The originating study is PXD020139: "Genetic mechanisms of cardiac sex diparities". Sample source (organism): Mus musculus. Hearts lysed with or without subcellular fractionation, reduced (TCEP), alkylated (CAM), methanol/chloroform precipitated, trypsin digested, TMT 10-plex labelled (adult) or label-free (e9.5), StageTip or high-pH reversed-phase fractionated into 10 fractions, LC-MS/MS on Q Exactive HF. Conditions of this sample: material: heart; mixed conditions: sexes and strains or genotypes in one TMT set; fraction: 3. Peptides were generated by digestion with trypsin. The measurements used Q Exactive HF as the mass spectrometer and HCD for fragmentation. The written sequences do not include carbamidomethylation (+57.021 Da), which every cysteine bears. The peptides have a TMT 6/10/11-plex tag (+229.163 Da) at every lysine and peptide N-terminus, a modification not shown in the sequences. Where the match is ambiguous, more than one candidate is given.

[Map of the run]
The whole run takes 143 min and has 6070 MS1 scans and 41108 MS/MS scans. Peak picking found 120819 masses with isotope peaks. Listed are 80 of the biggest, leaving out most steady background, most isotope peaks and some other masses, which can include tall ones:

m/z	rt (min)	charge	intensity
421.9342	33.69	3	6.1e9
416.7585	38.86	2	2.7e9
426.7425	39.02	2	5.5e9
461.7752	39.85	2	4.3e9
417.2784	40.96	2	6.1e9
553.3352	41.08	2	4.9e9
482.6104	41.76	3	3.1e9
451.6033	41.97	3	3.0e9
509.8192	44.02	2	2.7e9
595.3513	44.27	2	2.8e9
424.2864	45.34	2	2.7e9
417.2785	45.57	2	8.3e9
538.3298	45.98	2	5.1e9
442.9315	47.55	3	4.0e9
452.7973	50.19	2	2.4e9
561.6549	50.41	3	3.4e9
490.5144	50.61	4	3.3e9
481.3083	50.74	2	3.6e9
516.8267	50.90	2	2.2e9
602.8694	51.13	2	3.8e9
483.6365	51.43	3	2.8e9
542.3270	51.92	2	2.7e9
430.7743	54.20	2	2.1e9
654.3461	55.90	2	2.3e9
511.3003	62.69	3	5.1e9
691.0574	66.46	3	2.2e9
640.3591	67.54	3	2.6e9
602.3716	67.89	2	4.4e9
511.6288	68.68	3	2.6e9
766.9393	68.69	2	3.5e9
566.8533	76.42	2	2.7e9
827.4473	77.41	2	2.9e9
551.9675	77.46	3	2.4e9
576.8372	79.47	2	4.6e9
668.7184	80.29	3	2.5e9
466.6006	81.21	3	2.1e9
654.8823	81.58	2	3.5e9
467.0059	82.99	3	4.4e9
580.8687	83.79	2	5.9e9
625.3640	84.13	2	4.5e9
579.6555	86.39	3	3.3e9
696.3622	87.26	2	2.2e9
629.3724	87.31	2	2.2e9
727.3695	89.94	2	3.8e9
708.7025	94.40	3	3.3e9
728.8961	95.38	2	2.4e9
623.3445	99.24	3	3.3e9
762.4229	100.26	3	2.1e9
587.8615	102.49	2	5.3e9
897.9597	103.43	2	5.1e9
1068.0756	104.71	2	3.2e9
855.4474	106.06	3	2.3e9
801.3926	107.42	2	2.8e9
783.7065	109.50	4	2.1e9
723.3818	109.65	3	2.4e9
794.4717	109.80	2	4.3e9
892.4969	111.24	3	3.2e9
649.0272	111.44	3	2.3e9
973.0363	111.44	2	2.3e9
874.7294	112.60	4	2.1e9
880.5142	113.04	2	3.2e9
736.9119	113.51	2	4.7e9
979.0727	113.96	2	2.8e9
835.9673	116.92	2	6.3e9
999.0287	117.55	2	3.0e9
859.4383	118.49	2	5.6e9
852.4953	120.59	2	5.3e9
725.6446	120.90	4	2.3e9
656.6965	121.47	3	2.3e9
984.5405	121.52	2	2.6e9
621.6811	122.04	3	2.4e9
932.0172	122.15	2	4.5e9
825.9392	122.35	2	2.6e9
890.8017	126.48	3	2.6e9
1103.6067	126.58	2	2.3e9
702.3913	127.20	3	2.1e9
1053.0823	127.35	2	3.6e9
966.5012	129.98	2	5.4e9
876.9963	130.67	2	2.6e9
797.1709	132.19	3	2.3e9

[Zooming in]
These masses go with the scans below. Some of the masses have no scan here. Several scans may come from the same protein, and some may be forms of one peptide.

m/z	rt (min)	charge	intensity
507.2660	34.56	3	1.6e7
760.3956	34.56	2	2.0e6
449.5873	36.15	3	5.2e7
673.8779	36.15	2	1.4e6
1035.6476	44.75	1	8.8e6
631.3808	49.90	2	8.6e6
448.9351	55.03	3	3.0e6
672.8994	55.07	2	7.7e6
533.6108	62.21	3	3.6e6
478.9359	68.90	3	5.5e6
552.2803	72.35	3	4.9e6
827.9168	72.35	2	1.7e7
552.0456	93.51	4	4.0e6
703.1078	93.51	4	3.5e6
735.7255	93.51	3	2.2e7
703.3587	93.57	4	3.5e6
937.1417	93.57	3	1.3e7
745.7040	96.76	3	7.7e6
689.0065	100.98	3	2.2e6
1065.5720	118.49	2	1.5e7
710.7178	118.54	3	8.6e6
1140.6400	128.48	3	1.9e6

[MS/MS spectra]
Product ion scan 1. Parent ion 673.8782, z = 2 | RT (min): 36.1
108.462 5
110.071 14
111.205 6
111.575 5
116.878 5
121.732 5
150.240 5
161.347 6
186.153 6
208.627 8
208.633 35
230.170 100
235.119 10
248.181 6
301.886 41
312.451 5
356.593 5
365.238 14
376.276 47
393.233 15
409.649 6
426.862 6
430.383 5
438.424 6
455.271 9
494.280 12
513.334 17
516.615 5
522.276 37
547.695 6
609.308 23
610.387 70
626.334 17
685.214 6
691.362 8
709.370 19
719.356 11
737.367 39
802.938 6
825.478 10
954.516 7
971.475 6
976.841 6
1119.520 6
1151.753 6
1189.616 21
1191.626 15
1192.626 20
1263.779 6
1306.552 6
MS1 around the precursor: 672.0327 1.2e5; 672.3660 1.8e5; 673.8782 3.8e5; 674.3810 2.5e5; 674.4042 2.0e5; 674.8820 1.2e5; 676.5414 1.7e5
First choice: YESQPHK
Est. probability: 99%
Next best: none found
Annotated peaks: 230.170 tag ion, 610.387 y3, 376.276 y1, 737.367 b4, 522.276 b2, 609.308 b3, 709.370 a4, 513.334 y2, 393.233 b1, 110.071 imm(H), 365.238 a1, 494.280 a2, 719.356 b4-H2O, 235.119 int(PH), 825.478 y5, 954.516 y6, 971.475 b6

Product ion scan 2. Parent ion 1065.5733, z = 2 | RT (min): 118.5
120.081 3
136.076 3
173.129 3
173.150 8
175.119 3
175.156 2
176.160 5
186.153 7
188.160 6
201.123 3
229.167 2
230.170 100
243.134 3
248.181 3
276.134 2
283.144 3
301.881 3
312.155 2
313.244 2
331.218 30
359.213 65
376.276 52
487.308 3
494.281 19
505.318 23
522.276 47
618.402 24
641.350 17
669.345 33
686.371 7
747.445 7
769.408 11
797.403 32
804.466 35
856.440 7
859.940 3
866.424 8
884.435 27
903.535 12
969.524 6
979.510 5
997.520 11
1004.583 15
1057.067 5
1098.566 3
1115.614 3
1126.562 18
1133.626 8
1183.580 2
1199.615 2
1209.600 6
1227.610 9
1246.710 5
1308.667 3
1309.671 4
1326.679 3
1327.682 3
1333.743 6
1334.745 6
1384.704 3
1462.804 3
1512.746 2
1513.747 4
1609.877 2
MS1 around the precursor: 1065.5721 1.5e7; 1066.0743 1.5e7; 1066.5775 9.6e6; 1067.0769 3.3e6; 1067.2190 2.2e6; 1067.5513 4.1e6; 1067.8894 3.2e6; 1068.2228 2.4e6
First choice: EYFQSLETVGELEK
Est. probability: 99%
Next best: none found
Annotated peaks: 230.170 tag ion, 359.213 b1, 376.276 y1, 522.276 b2, 804.466 y5, 669.345 b3, 797.403 b4, 331.218 a1, 884.435 b5, 618.402 y3, 505.318 y2, 494.281 a2, 1126.562 b7, 641.350 a3, 1004.583 y7, 903.535 y6, 997.520 b6, 769.408 a4, 1227.610 b8, 866.424 b5-H2O, 1133.626 y8, 747.445 y4, 856.440 a5, 1334.745 y10 isotope, 1333.743 y10, 969.524 a6, 1209.600 b8-H2O, 979.510 b6-H2O, 1246.710 y9, 1057.067 p-NH3++, 1309.671 b9-H2O isotope, 1513.747 b11 isotope, 120.081 imm(F), 1308.667 b9-H2O, 136.076 imm(Y), 173.129 int(SL-CO), 487.308 y2-H2O, 1327.682 b9 isotope, 201.123 int(SL), 243.134 int(LE), 1098.566 a7, 1326.679 b9, 1115.614 y8-H2O, 1512.746 b11, 276.134 int(FQ), 1199.615 a8

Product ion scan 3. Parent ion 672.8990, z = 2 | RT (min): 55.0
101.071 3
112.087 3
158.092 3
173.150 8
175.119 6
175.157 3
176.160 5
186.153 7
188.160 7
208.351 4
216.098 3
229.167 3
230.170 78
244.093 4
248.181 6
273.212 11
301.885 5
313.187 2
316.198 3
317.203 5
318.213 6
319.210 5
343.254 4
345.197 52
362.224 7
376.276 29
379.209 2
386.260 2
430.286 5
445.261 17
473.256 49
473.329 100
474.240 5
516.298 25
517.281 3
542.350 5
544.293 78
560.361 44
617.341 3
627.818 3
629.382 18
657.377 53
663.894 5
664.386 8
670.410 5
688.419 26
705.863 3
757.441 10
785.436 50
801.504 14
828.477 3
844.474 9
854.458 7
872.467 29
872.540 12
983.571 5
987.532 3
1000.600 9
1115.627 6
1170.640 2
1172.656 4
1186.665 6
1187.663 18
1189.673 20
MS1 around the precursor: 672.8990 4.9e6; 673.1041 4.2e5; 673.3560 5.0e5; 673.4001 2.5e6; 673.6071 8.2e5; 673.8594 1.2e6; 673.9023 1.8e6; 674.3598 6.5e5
First choice: DQAIQSPK
Est. probability: 99%
Next best: none found
Annotated peaks: 473.329 y2, 230.170 tag ion, 544.293 b3, 657.377 b4, 345.197 b1, 785.436 b5, 473.256 b2, 560.361 y3, 376.276 y1, 872.467 b6, 688.419 y4, 516.298 a3, 629.382 a4, 445.261 a2, 801.504 y5, 872.540 y6, 757.441 a5, 1000.600 y7, 844.474 a6, 664.386 p-NH3++, 854.458 b6-H2O, 983.571 y7-NH3, 663.894 p-H2O++, 670.410 y4-H2O, 542.350 y3-H2O, 317.203 a1, 216.098 int(QS), 101.071 imm(Q), 313.187 int(QAI)

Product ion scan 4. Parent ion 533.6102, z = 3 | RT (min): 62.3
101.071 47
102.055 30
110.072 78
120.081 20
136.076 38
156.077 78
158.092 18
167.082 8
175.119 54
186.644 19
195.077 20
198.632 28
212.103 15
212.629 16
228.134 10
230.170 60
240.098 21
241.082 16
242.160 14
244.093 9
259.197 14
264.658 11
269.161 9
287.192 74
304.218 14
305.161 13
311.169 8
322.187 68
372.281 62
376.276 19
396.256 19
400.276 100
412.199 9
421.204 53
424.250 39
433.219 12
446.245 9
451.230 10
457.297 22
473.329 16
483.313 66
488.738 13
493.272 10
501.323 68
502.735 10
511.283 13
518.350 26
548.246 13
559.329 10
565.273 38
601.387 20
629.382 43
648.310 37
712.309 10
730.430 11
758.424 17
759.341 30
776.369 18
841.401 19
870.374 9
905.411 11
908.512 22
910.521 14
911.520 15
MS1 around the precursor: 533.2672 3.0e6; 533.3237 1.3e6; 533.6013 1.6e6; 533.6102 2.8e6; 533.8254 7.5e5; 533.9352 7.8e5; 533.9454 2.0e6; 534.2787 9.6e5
First choice: GHSQSDYVLNIH
Est. probability: 99%
Next best: none found
Annotated peaks: 110.072 imm(H), 156.077 y1, 287.192 b1, 230.170 tag ion, 421.204 b6++, 101.071 imm(Q), 424.250 b2, 136.076 imm(Y), 648.310 y11-NH3++, 396.256 a2, 841.401 b6, 758.424 y6, 212.629 b2++, 259.197 a1, 511.283 b3, 502.735 b7++, 493.272 b3-H2O, 269.161 y2, 412.199 b6-H2O++, 311.169 b4-H2O++

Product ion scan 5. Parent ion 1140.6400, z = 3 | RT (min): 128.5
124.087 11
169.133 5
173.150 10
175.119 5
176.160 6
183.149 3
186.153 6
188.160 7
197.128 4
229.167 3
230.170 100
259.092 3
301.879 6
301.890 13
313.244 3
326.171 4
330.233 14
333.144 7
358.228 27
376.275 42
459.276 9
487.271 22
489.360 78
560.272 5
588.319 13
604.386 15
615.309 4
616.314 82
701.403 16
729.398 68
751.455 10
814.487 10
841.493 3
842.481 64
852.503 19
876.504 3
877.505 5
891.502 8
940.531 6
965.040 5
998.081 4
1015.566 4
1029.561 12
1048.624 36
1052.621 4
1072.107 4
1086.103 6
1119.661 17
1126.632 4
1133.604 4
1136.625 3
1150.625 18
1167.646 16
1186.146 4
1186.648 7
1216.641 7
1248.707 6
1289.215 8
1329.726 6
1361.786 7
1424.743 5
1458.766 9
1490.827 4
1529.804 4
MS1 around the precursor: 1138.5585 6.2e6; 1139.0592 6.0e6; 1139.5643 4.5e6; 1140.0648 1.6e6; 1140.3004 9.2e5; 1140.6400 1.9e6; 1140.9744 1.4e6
First choice: QEEILPLDQEKFELEAPVTFDLK isolated at M+1
Est. probability: 99%
Next best: none found
Annotated peaks: 230.170 tag ion, 616.314 b3, 489.360 y2, 729.398 b4, 842.481 b5, 376.275 y1, 1048.624 y7, 358.228 b1, 487.271 b2, 852.503 y5, 1150.625 b15++, 1119.661 y8, 1167.646 b8, 701.403 a4, 604.386 y3, 330.233 a1, 588.319 a3, 1029.561 b13++, 751.455 y4, 814.487 a5, 459.276 a2, 1289.215 y18++, 891.502 b11++, 1186.648 b16++ isotope, 1361.786 y10, 1248.707 y9, 940.531 int(PLDQEK), 1086.103 b14++, 169.133 int(PV-CO), 560.272 int(PVTFD), 965.040 b12++, 1424.743 b10, 326.171 int(PLD), 1126.632 y15++, 1052.621 b7, 1490.827 y11, 1186.146 b16++, 197.128 int(PV), 998.081 y13++, 259.092 int(EE)

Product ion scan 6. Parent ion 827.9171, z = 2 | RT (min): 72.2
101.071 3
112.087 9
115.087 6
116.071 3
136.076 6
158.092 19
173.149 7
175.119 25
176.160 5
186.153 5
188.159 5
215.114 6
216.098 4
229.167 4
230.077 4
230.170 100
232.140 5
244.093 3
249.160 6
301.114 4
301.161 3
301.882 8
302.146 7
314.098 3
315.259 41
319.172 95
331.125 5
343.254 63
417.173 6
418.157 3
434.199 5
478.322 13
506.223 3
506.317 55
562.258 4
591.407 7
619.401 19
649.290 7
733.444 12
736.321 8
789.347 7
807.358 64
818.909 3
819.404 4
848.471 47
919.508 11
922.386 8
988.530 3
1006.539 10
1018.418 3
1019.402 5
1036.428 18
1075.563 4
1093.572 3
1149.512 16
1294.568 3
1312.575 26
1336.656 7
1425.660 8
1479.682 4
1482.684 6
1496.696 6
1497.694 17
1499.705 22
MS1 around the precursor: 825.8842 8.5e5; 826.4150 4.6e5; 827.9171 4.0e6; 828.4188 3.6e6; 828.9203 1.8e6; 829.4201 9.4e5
First choice: LYINDASSQDSGR
Est. probability: 99%
Next best: none found
Annotated peaks: 230.170 tag ion, 319.172 y3, 807.358 y8, 343.254 b1, 506.317 b2, 848.471 b5, 315.259 a1, 1312.575 y12, 175.119 y1, 158.092 y1-NH3, 619.401 b3, 1036.428 y10, 1149.512 y11, 478.322 a2, 733.444 b4, 919.508 b6, 1006.539 b7, 112.087 imm(R-NH3), 922.386 y9, 736.321 y7, 789.347 y8-H2O, 1336.656 b10, 302.146 y3-NH3, 649.290 y6, 591.407 a3, 417.173 y4-NH3, 136.076 imm(Y), 215.114 y2-NH3, 232.140 y2, 1019.402 y10-NH3, 434.199 y4, 331.125 int(SQD), 819.404 p-NH3++, 230.077 int(ND), 1075.563 b8-H2O, 301.114 int(NDA), 562.258 y5, 216.098 int(SQ), 988.530 b7-H2O, 818.909 p-H2O++, 418.157 int(SSQD), 301.161 y3-H2O, 1294.568 y12-H2O, 101.071 imm(Q), 506.223 int(YIND), 244.093 int(QD), 1093.572 b8, 1018.418 y10-H2O

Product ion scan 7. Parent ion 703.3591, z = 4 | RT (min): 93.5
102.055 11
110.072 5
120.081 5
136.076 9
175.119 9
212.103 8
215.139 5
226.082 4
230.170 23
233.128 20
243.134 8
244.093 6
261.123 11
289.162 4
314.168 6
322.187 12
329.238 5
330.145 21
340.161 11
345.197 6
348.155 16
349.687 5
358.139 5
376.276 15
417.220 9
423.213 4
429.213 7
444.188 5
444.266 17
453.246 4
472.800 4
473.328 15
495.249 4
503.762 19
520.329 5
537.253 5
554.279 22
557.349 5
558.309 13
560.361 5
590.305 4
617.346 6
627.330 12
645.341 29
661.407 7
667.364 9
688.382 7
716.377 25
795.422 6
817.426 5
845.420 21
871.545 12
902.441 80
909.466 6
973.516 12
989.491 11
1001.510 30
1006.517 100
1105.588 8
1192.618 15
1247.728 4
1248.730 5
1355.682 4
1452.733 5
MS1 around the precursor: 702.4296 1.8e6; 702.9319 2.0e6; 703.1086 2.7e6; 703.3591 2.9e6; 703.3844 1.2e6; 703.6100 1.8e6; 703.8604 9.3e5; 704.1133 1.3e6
First choice: VDNSAEGVIENPYSVPNQIHQNR isolated at M+1
Est. probability: 99%
Next best: none found
Annotated peaks: 1006.517 y8, 902.441 b7, 1001.510 b8, 645.341 b4, 716.377 b5, 230.170 tag ion, 554.279 y4, 330.145 int(PYS-H2O), 845.420 b6, 233.128 int(PY-CO), 503.762 y8++, 444.266 b2, 348.155 int(PYS), 1192.618 y10, 558.309 b3, 627.330 b4-H2O, 973.516 a8, 340.161 int(PNQ), 261.123 int(PY), 989.491 y8-NH3, 102.055 imm(E), 667.364 y5, 175.119 y1, 417.220 y3, 136.076 imm(Y), 243.134 int(IE), 1105.588 y9, 212.103 int(NP), 688.382 a5, 909.466 y7, 617.346 a4, 795.422 y6, 244.093 int(EN), 329.238 b1, 215.139 int(IE-CO), 817.426 a6, 537.253 y4-NH3, 110.072 imm(H), 1452.733 y12, 289.162 y2, 590.305 int(PNQIH), 495.249 y8-NH3++, 453.246 int(PNQI), 1355.682 y11, 226.082 int(EN-H2O)

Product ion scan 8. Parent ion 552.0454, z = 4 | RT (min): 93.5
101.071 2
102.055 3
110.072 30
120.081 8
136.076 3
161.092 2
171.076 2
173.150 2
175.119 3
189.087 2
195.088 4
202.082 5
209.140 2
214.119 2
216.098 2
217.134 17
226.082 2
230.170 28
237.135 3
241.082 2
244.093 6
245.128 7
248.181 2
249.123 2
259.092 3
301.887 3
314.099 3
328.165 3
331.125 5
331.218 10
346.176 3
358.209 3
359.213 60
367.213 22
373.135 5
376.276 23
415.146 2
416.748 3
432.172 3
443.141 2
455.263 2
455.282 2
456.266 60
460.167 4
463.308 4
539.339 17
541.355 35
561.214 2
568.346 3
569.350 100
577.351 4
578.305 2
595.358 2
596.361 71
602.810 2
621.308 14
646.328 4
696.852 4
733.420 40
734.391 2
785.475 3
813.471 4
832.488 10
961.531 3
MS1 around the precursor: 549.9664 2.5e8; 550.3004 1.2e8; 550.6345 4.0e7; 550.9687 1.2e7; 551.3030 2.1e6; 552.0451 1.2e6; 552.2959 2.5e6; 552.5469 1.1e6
First choice: EPLPFTSNEEVHGYK
Est. probability: 99%
Next best: none found
Annotated peaks: 569.350 b3, 596.361 y3, 456.266 b2, 359.213 b1, 733.420 y4, 541.355 a3, 110.072 imm(H), 230.170 tag ion, 376.276 y1, 367.213 y4++, 217.134 int(PF-CO), 539.339 y2, 331.218 a1, 832.488 y5, 120.081 imm(F), 245.128 int(PF), 244.093 int(NE), 373.135 int(NEE), 331.125 int(SNE), 202.082 int(SN), 813.471 b5, 460.167 int(SNEE), 195.088 int(HG), 696.852 y10++, 646.328 y9++, 785.475 a5, 237.135 int(VH), 102.055 imm(E), 961.531 y6, 416.748 y5++, 259.092 int(EE), 328.165 int(PFT-H2O), 136.076 imm(Y), 346.176 int(PFT), 432.172 int(TSNE), 249.123 int(FT), 602.810 y8++, 455.263 int(PLPF), 171.076 int(TS-H2O), 216.098 int(NE-CO), 241.082 int(EE-H2O), 161.092 int(TS-CO), 209.140 int(VH-CO), 189.087 int(TS), 226.082 int(NE-H2O)

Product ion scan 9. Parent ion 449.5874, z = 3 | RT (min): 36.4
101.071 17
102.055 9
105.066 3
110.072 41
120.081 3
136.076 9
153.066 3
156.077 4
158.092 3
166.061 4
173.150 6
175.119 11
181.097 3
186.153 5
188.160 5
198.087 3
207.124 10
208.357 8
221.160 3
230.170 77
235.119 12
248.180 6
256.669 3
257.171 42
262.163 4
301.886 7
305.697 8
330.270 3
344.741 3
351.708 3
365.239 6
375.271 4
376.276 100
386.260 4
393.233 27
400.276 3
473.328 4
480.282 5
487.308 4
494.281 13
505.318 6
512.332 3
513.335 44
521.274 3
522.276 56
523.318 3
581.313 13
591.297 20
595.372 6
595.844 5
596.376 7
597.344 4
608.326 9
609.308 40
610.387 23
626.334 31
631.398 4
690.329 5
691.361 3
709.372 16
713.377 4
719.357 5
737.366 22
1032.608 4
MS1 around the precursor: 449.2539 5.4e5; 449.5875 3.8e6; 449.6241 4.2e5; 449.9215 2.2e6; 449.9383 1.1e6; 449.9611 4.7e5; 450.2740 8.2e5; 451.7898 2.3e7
The same neutral mass as scan 1, at another charge and at about the same time. Recurring here: scan 1's b1, b2, b3, b4, y1, y2 and y3.
First choice: YESQPHK
Est. probability: 98%
Next best: none found
Annotated peaks: 376.276 y1, 230.170 tag ion, 522.276 b2, 513.335 y2, 257.171 y2++, 110.072 imm(H), 609.308 b3, 393.233 b1, 610.387 y3, 737.366 b4, 591.297 b3-H2O, 101.071 imm(Q), 709.372 a4, 581.313 a3, 494.281 a2, 235.119 int(PH), 207.124 int(PH-CO), 136.076 imm(Y), 102.055 imm(E), 305.697 y3++, 365.239 a1, 719.357 b4-H2O

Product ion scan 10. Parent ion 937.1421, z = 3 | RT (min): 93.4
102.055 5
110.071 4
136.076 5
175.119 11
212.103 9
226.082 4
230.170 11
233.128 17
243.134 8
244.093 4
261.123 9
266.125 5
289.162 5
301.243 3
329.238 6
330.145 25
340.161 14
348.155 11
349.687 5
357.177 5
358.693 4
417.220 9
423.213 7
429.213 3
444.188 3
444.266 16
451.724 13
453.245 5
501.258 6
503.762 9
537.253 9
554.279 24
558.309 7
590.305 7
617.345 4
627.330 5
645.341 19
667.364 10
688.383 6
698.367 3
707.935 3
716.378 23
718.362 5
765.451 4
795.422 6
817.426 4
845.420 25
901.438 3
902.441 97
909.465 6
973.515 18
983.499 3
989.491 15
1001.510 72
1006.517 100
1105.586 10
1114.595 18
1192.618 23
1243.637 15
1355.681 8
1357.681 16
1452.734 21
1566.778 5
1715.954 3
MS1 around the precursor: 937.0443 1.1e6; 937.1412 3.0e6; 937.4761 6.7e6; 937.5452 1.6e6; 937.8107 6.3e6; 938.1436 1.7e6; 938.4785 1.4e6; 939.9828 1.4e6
First choice: VDNSAEGVIENPYSVPNQIHQNR
Est. probability: 99%
Next best: none found
Annotated peaks: 1006.517 y8, 902.441 b7, 1001.510 b8, 845.420 b6, 330.145 int(PYS-H2O), 554.279 y4, 716.378 b5, 1192.618 y10, 1452.734 y12, 645.341 b4, 1114.595 b9, 973.515 a8, 233.128 int(PY-CO), 444.266 b2, 1357.681 b11, 1243.637 b10, 989.491 y8-NH3, 340.161 int(PNQ), 230.170 tag ion, 175.119 y1, 348.155 int(PYS), 1105.586 y9, 667.364 y5, 261.123 int(PY), 417.220 y3, 212.103 int(NP), 537.253 y4-NH3, 503.762 y8++, 243.134 int(IE), 1355.681 y11, 590.305 int(PNQIH), 558.309 b3, 909.465 y7, 688.383 a5, 329.238 b1, 795.422 y6, 289.162 y2, 627.330 b4-H2O, 136.076 imm(Y), 718.362 y12-NH3++, 453.245 int(PNQI), 102.055 imm(E), 357.177 int(IEN), 1566.778 y13, 266.125 int(HQ), 817.426 a6, 244.093 int(EN), 226.082 int(EN-H2O), 110.071 imm(H), 617.345 a4, 983.499 b8-H2O, 301.243 a1, 698.367 b5-H2O

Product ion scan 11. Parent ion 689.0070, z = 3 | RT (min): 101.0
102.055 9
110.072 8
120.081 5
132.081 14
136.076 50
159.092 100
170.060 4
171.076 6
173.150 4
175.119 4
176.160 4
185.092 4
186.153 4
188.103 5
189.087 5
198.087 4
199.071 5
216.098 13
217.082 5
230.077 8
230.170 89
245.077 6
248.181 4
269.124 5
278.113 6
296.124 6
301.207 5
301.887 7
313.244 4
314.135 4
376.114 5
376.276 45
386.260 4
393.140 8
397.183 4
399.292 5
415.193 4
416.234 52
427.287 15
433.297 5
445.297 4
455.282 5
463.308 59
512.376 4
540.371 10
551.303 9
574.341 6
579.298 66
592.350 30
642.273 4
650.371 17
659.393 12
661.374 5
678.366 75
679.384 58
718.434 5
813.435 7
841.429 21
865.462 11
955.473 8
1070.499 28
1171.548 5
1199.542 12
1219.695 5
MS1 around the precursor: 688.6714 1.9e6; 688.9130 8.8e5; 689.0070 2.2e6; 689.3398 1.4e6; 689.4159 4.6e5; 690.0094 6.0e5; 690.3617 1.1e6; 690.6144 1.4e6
First choice: ADYVYNDEWSESK isolated at M+1
Est. probability: 99%
Next best: none found
Annotated peaks: 159.092 imm(W), 230.170 tag ion, 678.366 b4, 579.298 b3, 463.308 y2, 679.384 y4, 416.234 b2, 136.076 imm(Y), 376.276 y1, 592.350 y3, 1070.499 b7, 841.429 b5, 650.371 a4, 1199.542 b8, 865.462 y5, 551.303 a3, 102.055 imm(E), 955.473 b6, 230.077 int(ND), 393.140 int(YND), 813.435 a5, 245.077 int(DE), 278.113 int(YN), 574.341 y3-H2O, 301.207 b1, 1171.548 a8, 661.374 y4-H2O, 199.071 int(SE-H2O), 189.087 int(SE-CO), 217.082 int(SE), 445.297 y2-H2O

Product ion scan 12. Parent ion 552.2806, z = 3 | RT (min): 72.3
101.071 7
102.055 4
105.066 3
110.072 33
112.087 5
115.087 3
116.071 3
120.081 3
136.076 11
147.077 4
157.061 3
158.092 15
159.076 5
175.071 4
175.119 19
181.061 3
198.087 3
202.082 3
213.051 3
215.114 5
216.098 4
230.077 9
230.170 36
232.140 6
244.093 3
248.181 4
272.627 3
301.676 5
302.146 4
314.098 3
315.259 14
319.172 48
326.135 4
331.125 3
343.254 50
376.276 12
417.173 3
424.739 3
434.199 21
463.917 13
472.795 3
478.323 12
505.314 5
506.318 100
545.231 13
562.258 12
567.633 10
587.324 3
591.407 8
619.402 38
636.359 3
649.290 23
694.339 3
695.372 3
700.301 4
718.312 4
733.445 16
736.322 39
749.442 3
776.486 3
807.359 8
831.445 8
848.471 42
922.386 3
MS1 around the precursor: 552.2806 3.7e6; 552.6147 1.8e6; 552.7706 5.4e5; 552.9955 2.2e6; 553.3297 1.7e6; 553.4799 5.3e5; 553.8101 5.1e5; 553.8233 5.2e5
Same neutral mass as scan 6, in a different charge state and at about the same time. Recurring here: that scan's y2, y3, y4, y5, y6, y7, y8 and y9.
First choice: LYINDASSQDSGR
Est. probability: 99%
Next best: none found
Annotated peaks: 506.318 b2, 343.254 b1, 319.172 y3, 848.471 b5, 736.322 y7, 619.402 b3, 230.170 tag ion, 649.290 y6, 434.199 y4, 175.119 y1, 733.445 b4, 158.092 y1-NH3, 315.259 a1, 545.231 y5-NH3, 562.258 y5, 478.323 a2, 136.076 imm(Y), 230.077 int(ND), 591.407 a3, 807.359 y8, 831.445 b5-NH3, 101.071 imm(Q), 232.140 y2, 215.114 y2-NH3, 159.076 int(AS), 112.087 imm(R-NH3), 302.146 y3-NH3, 216.098 int(SQ), 175.071 int(SS), 718.312 y7-H2O, 147.077 int(SS-CO), 417.173 y4-NH3, 202.082 int(ND-CO), 198.087 int(SQ-H2O), 157.061 int(SS-H2O), 244.093 int(QD), 331.125 int(SQD), 922.386 y9, 272.627 y5-H2O++

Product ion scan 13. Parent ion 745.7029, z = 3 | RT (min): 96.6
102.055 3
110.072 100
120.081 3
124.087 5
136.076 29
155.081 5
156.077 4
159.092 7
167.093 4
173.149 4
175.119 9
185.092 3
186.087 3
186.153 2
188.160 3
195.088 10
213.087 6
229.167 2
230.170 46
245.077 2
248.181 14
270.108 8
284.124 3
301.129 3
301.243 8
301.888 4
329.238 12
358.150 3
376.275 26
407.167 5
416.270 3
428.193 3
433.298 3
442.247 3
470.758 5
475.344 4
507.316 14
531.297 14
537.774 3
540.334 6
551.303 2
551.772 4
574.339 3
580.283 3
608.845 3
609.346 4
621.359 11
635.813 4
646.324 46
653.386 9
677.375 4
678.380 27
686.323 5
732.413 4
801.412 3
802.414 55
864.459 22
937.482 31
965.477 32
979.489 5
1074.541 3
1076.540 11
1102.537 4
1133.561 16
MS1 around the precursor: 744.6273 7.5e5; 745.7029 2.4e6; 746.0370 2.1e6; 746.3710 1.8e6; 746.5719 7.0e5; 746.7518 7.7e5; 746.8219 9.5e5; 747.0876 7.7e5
First choice: VSDDVGYHGPDWGNMK
Est. probability: 99%
Next best: none found
Annotated peaks: 110.072 imm(H), 802.414 b6, 646.324 b4, 230.170 tag ion, 965.477 b7, 937.482 a7, 136.076 imm(Y), 678.380 y4, 376.275 y1, 864.459 y5, 1133.561 y8, 531.297 b3, 507.316 y2, 329.238 b1, 1076.540 y7, 621.359 y3, 195.088 int(HG), 270.108 int(GPD), 301.243 a1, 159.092 imm(W), 213.087 int(PD), 155.081 int(GP), 979.489 y6, 686.323 b11++, 407.167 int(HGPD), 1102.537 b8, 551.772 b8++, 635.813 y9++, 167.093 int(HG-CO), 1074.541 a8, 301.129 int(YH), 580.283 b9++, 185.092 int(PD-CO), 358.150 int(GYH), 416.270 b2

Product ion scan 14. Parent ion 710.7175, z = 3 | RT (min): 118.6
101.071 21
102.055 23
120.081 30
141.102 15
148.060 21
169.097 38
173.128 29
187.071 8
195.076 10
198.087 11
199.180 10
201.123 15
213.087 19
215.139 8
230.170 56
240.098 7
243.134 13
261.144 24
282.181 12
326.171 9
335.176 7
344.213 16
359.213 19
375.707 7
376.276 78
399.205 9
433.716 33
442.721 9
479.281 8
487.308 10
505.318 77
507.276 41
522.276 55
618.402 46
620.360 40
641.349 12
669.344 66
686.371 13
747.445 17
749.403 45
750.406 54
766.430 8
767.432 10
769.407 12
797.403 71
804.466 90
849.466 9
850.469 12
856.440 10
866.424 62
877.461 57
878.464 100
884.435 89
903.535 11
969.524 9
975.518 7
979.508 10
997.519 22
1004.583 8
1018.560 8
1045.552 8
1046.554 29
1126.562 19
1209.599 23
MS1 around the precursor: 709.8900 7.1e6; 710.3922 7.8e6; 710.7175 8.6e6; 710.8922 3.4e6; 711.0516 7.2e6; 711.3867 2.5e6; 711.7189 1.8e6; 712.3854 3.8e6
The same neutral mass as scan 2, at another charge and at about the same time. Recurring here: that scan's b7, y1, y2, y3, y4, y5, y6 and y7.
First choice: EYFQSLETVGELEK
Est. probability: 99%
Next best: none found
Annotated peaks: 804.466 y5, 884.435 b5, 376.276 y1, 505.318 y2, 797.403 b4, 669.344 b3, 866.424 b5-H2O, 877.461 y13-H2O++, 230.170 tag ion, 522.276 b2, 618.402 y3, 120.081 imm(F), 173.128 int(SL-CO), 102.055 imm(E), 1209.599 b8-H2O, 997.519 b6, 101.071 imm(Q), 359.213 b1, 1126.562 b7, 747.445 y4, 201.123 int(SL), 243.134 int(LE), 769.407 a4, 641.349 a3, 903.535 y6, 856.440 a5, 487.308 y2-H2O, 979.508 b6-H2O, 969.524 a6, 187.071 int(GE), 1004.583 y7, 215.139 int(LE-CO)

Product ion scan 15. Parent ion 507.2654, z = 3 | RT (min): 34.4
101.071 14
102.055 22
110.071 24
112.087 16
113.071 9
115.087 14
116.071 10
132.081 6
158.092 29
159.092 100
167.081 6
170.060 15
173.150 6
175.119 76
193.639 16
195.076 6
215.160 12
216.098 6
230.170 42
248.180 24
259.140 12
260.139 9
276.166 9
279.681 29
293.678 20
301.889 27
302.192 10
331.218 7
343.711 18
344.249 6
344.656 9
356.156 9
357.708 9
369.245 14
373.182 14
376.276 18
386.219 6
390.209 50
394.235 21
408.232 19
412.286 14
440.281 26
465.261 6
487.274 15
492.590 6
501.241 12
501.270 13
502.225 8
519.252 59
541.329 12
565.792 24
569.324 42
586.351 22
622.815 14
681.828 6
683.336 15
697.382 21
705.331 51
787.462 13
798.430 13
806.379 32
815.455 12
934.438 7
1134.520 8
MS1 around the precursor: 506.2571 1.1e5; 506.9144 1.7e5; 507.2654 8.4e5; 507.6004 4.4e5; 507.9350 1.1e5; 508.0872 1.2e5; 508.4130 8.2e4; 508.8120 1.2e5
First choice: RAEQTWENTR
Est. probability: 99%
Next best: none found
Annotated peaks: 159.092 imm(W), 175.119 y1, 519.252 y4, 705.331 y5, 390.209 y3, 569.324 b3-NH3, 230.170 tag ion, 806.379 y6, 158.092 y1-NH3, 440.281 b2-NH3, 565.792 b7++, 586.351 b3, 102.055 imm(E), 697.382 b4-NH3, 293.678 b3++, 408.232 b5++, 193.639 b1++, 112.087 imm(R-NH3), 101.071 imm(Q), 373.182 y3-NH3, 622.815 b8++, 501.270 b6++, 787.462 a5, 798.430 b5-NH3, 501.241 y4-H2O, 815.455 b5, 259.140 y2-NH3, 357.708 b4++, 276.166 y2, 344.656 y5-NH3++, 1134.520 y9, 502.225 y4-NH3, 934.438 y7, 216.098 int(NT)

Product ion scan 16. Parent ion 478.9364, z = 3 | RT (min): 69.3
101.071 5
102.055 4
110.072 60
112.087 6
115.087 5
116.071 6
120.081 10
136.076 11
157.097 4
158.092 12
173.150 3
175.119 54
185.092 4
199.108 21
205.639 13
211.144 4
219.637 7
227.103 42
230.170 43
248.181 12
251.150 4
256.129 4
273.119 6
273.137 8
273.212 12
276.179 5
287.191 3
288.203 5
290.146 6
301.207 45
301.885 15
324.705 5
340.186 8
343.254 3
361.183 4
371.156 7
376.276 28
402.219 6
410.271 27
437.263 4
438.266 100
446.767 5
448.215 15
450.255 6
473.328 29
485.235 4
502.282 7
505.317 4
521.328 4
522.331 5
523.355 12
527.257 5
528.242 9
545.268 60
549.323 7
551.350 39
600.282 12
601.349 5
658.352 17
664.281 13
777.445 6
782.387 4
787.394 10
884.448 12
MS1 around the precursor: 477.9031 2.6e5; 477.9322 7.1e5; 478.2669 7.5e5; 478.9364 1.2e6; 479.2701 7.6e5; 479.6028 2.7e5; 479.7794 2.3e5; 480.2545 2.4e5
First choice: AHLPELPSADR
Est. probability: 99%
Next best: none found
Annotated peaks: 438.266 b2, 110.072 imm(H), 545.268 y5, 175.119 y1, 301.207 b1, 230.170 tag ion, 227.103 int(PE), 551.350 b3, 410.271 a2, 199.108 int(PE-CO), 658.352 y6, 448.215 y4, 884.448 y8, 523.355 a3, 158.092 y1-NH3, 273.212 a1, 787.394 y7, 528.242 y5-NH3, 340.186 int(LPE), 273.137 y5++, 219.637 b2++, 371.156 int(PSAD), 777.445 b5, 112.087 imm(R-NH3), 290.146 y2, 273.119 y2-NH3, 276.179 b3++, 527.257 y5-H2O, 324.705 b4++, 102.055 imm(E), 157.097 int(PS-CO), 211.144 int(LP), 185.092 int(PS), 361.183 y3, 251.150 int(HL), 256.129 int(PSA)

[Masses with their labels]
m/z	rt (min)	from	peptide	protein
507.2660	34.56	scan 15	RAEQTWENTR	Ttn
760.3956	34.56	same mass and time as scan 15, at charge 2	RAEQTWENTR	Ttn
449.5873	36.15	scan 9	YESQPHK	Ttn
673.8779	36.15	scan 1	YESQPHK	Ttn
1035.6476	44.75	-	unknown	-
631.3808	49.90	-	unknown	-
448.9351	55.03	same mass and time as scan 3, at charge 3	DQAIQSPK	Ttn
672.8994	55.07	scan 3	DQAIQSPK	Ttn
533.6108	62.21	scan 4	GHSQSDYVLNIH	Ttn
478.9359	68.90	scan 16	AHLPELPSADR	Ttn
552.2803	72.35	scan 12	LYINDASSQDSGR	Ttn
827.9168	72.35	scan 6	LYINDASSQDSGR	Ttn
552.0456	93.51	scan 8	EPLPFTSNEEVHGYK	Ttn
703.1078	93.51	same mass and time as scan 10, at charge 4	VDNSAEGVIENPYSVPNQIHQNR	Ttn
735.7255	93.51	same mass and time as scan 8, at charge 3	EPLPFTSNEEVHGYK	Ttn
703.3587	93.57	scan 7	VDNSAEGVIENPYSVPNQIHQNR isolated at M+1	Ttn
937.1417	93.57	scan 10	VDNSAEGVIENPYSVPNQIHQNR	Ttn
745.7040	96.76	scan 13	VSDDVGYHGPDWGNMK	Ttn
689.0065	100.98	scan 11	ADYVYNDEWSESK isolated at M+1	Ttn
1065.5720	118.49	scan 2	EYFQSLETVGELEK	Ttn
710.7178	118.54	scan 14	EYFQSLETVGELEK	Ttn
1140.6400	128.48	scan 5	QEEILPLDQEKFELEAPVTFDLK isolated at M+1	Ttn

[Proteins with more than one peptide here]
- Scans 1, 2, 3, 4, 5, 6, 7, 8, 9, 10, 11, 12, 13, 14, 15 and 16: 12 peptides of Isoform 3 of Titin (Ttn, A2ASS6-3). These scans cover residues 3571-3580, 3627-3639, 3722-3744, 3806-3820, 3998-4004, 4045-4055, 4093-4100, 4172-4184, 4263-4276, 4348-4375 and 4501-4523 of its 5508 residues.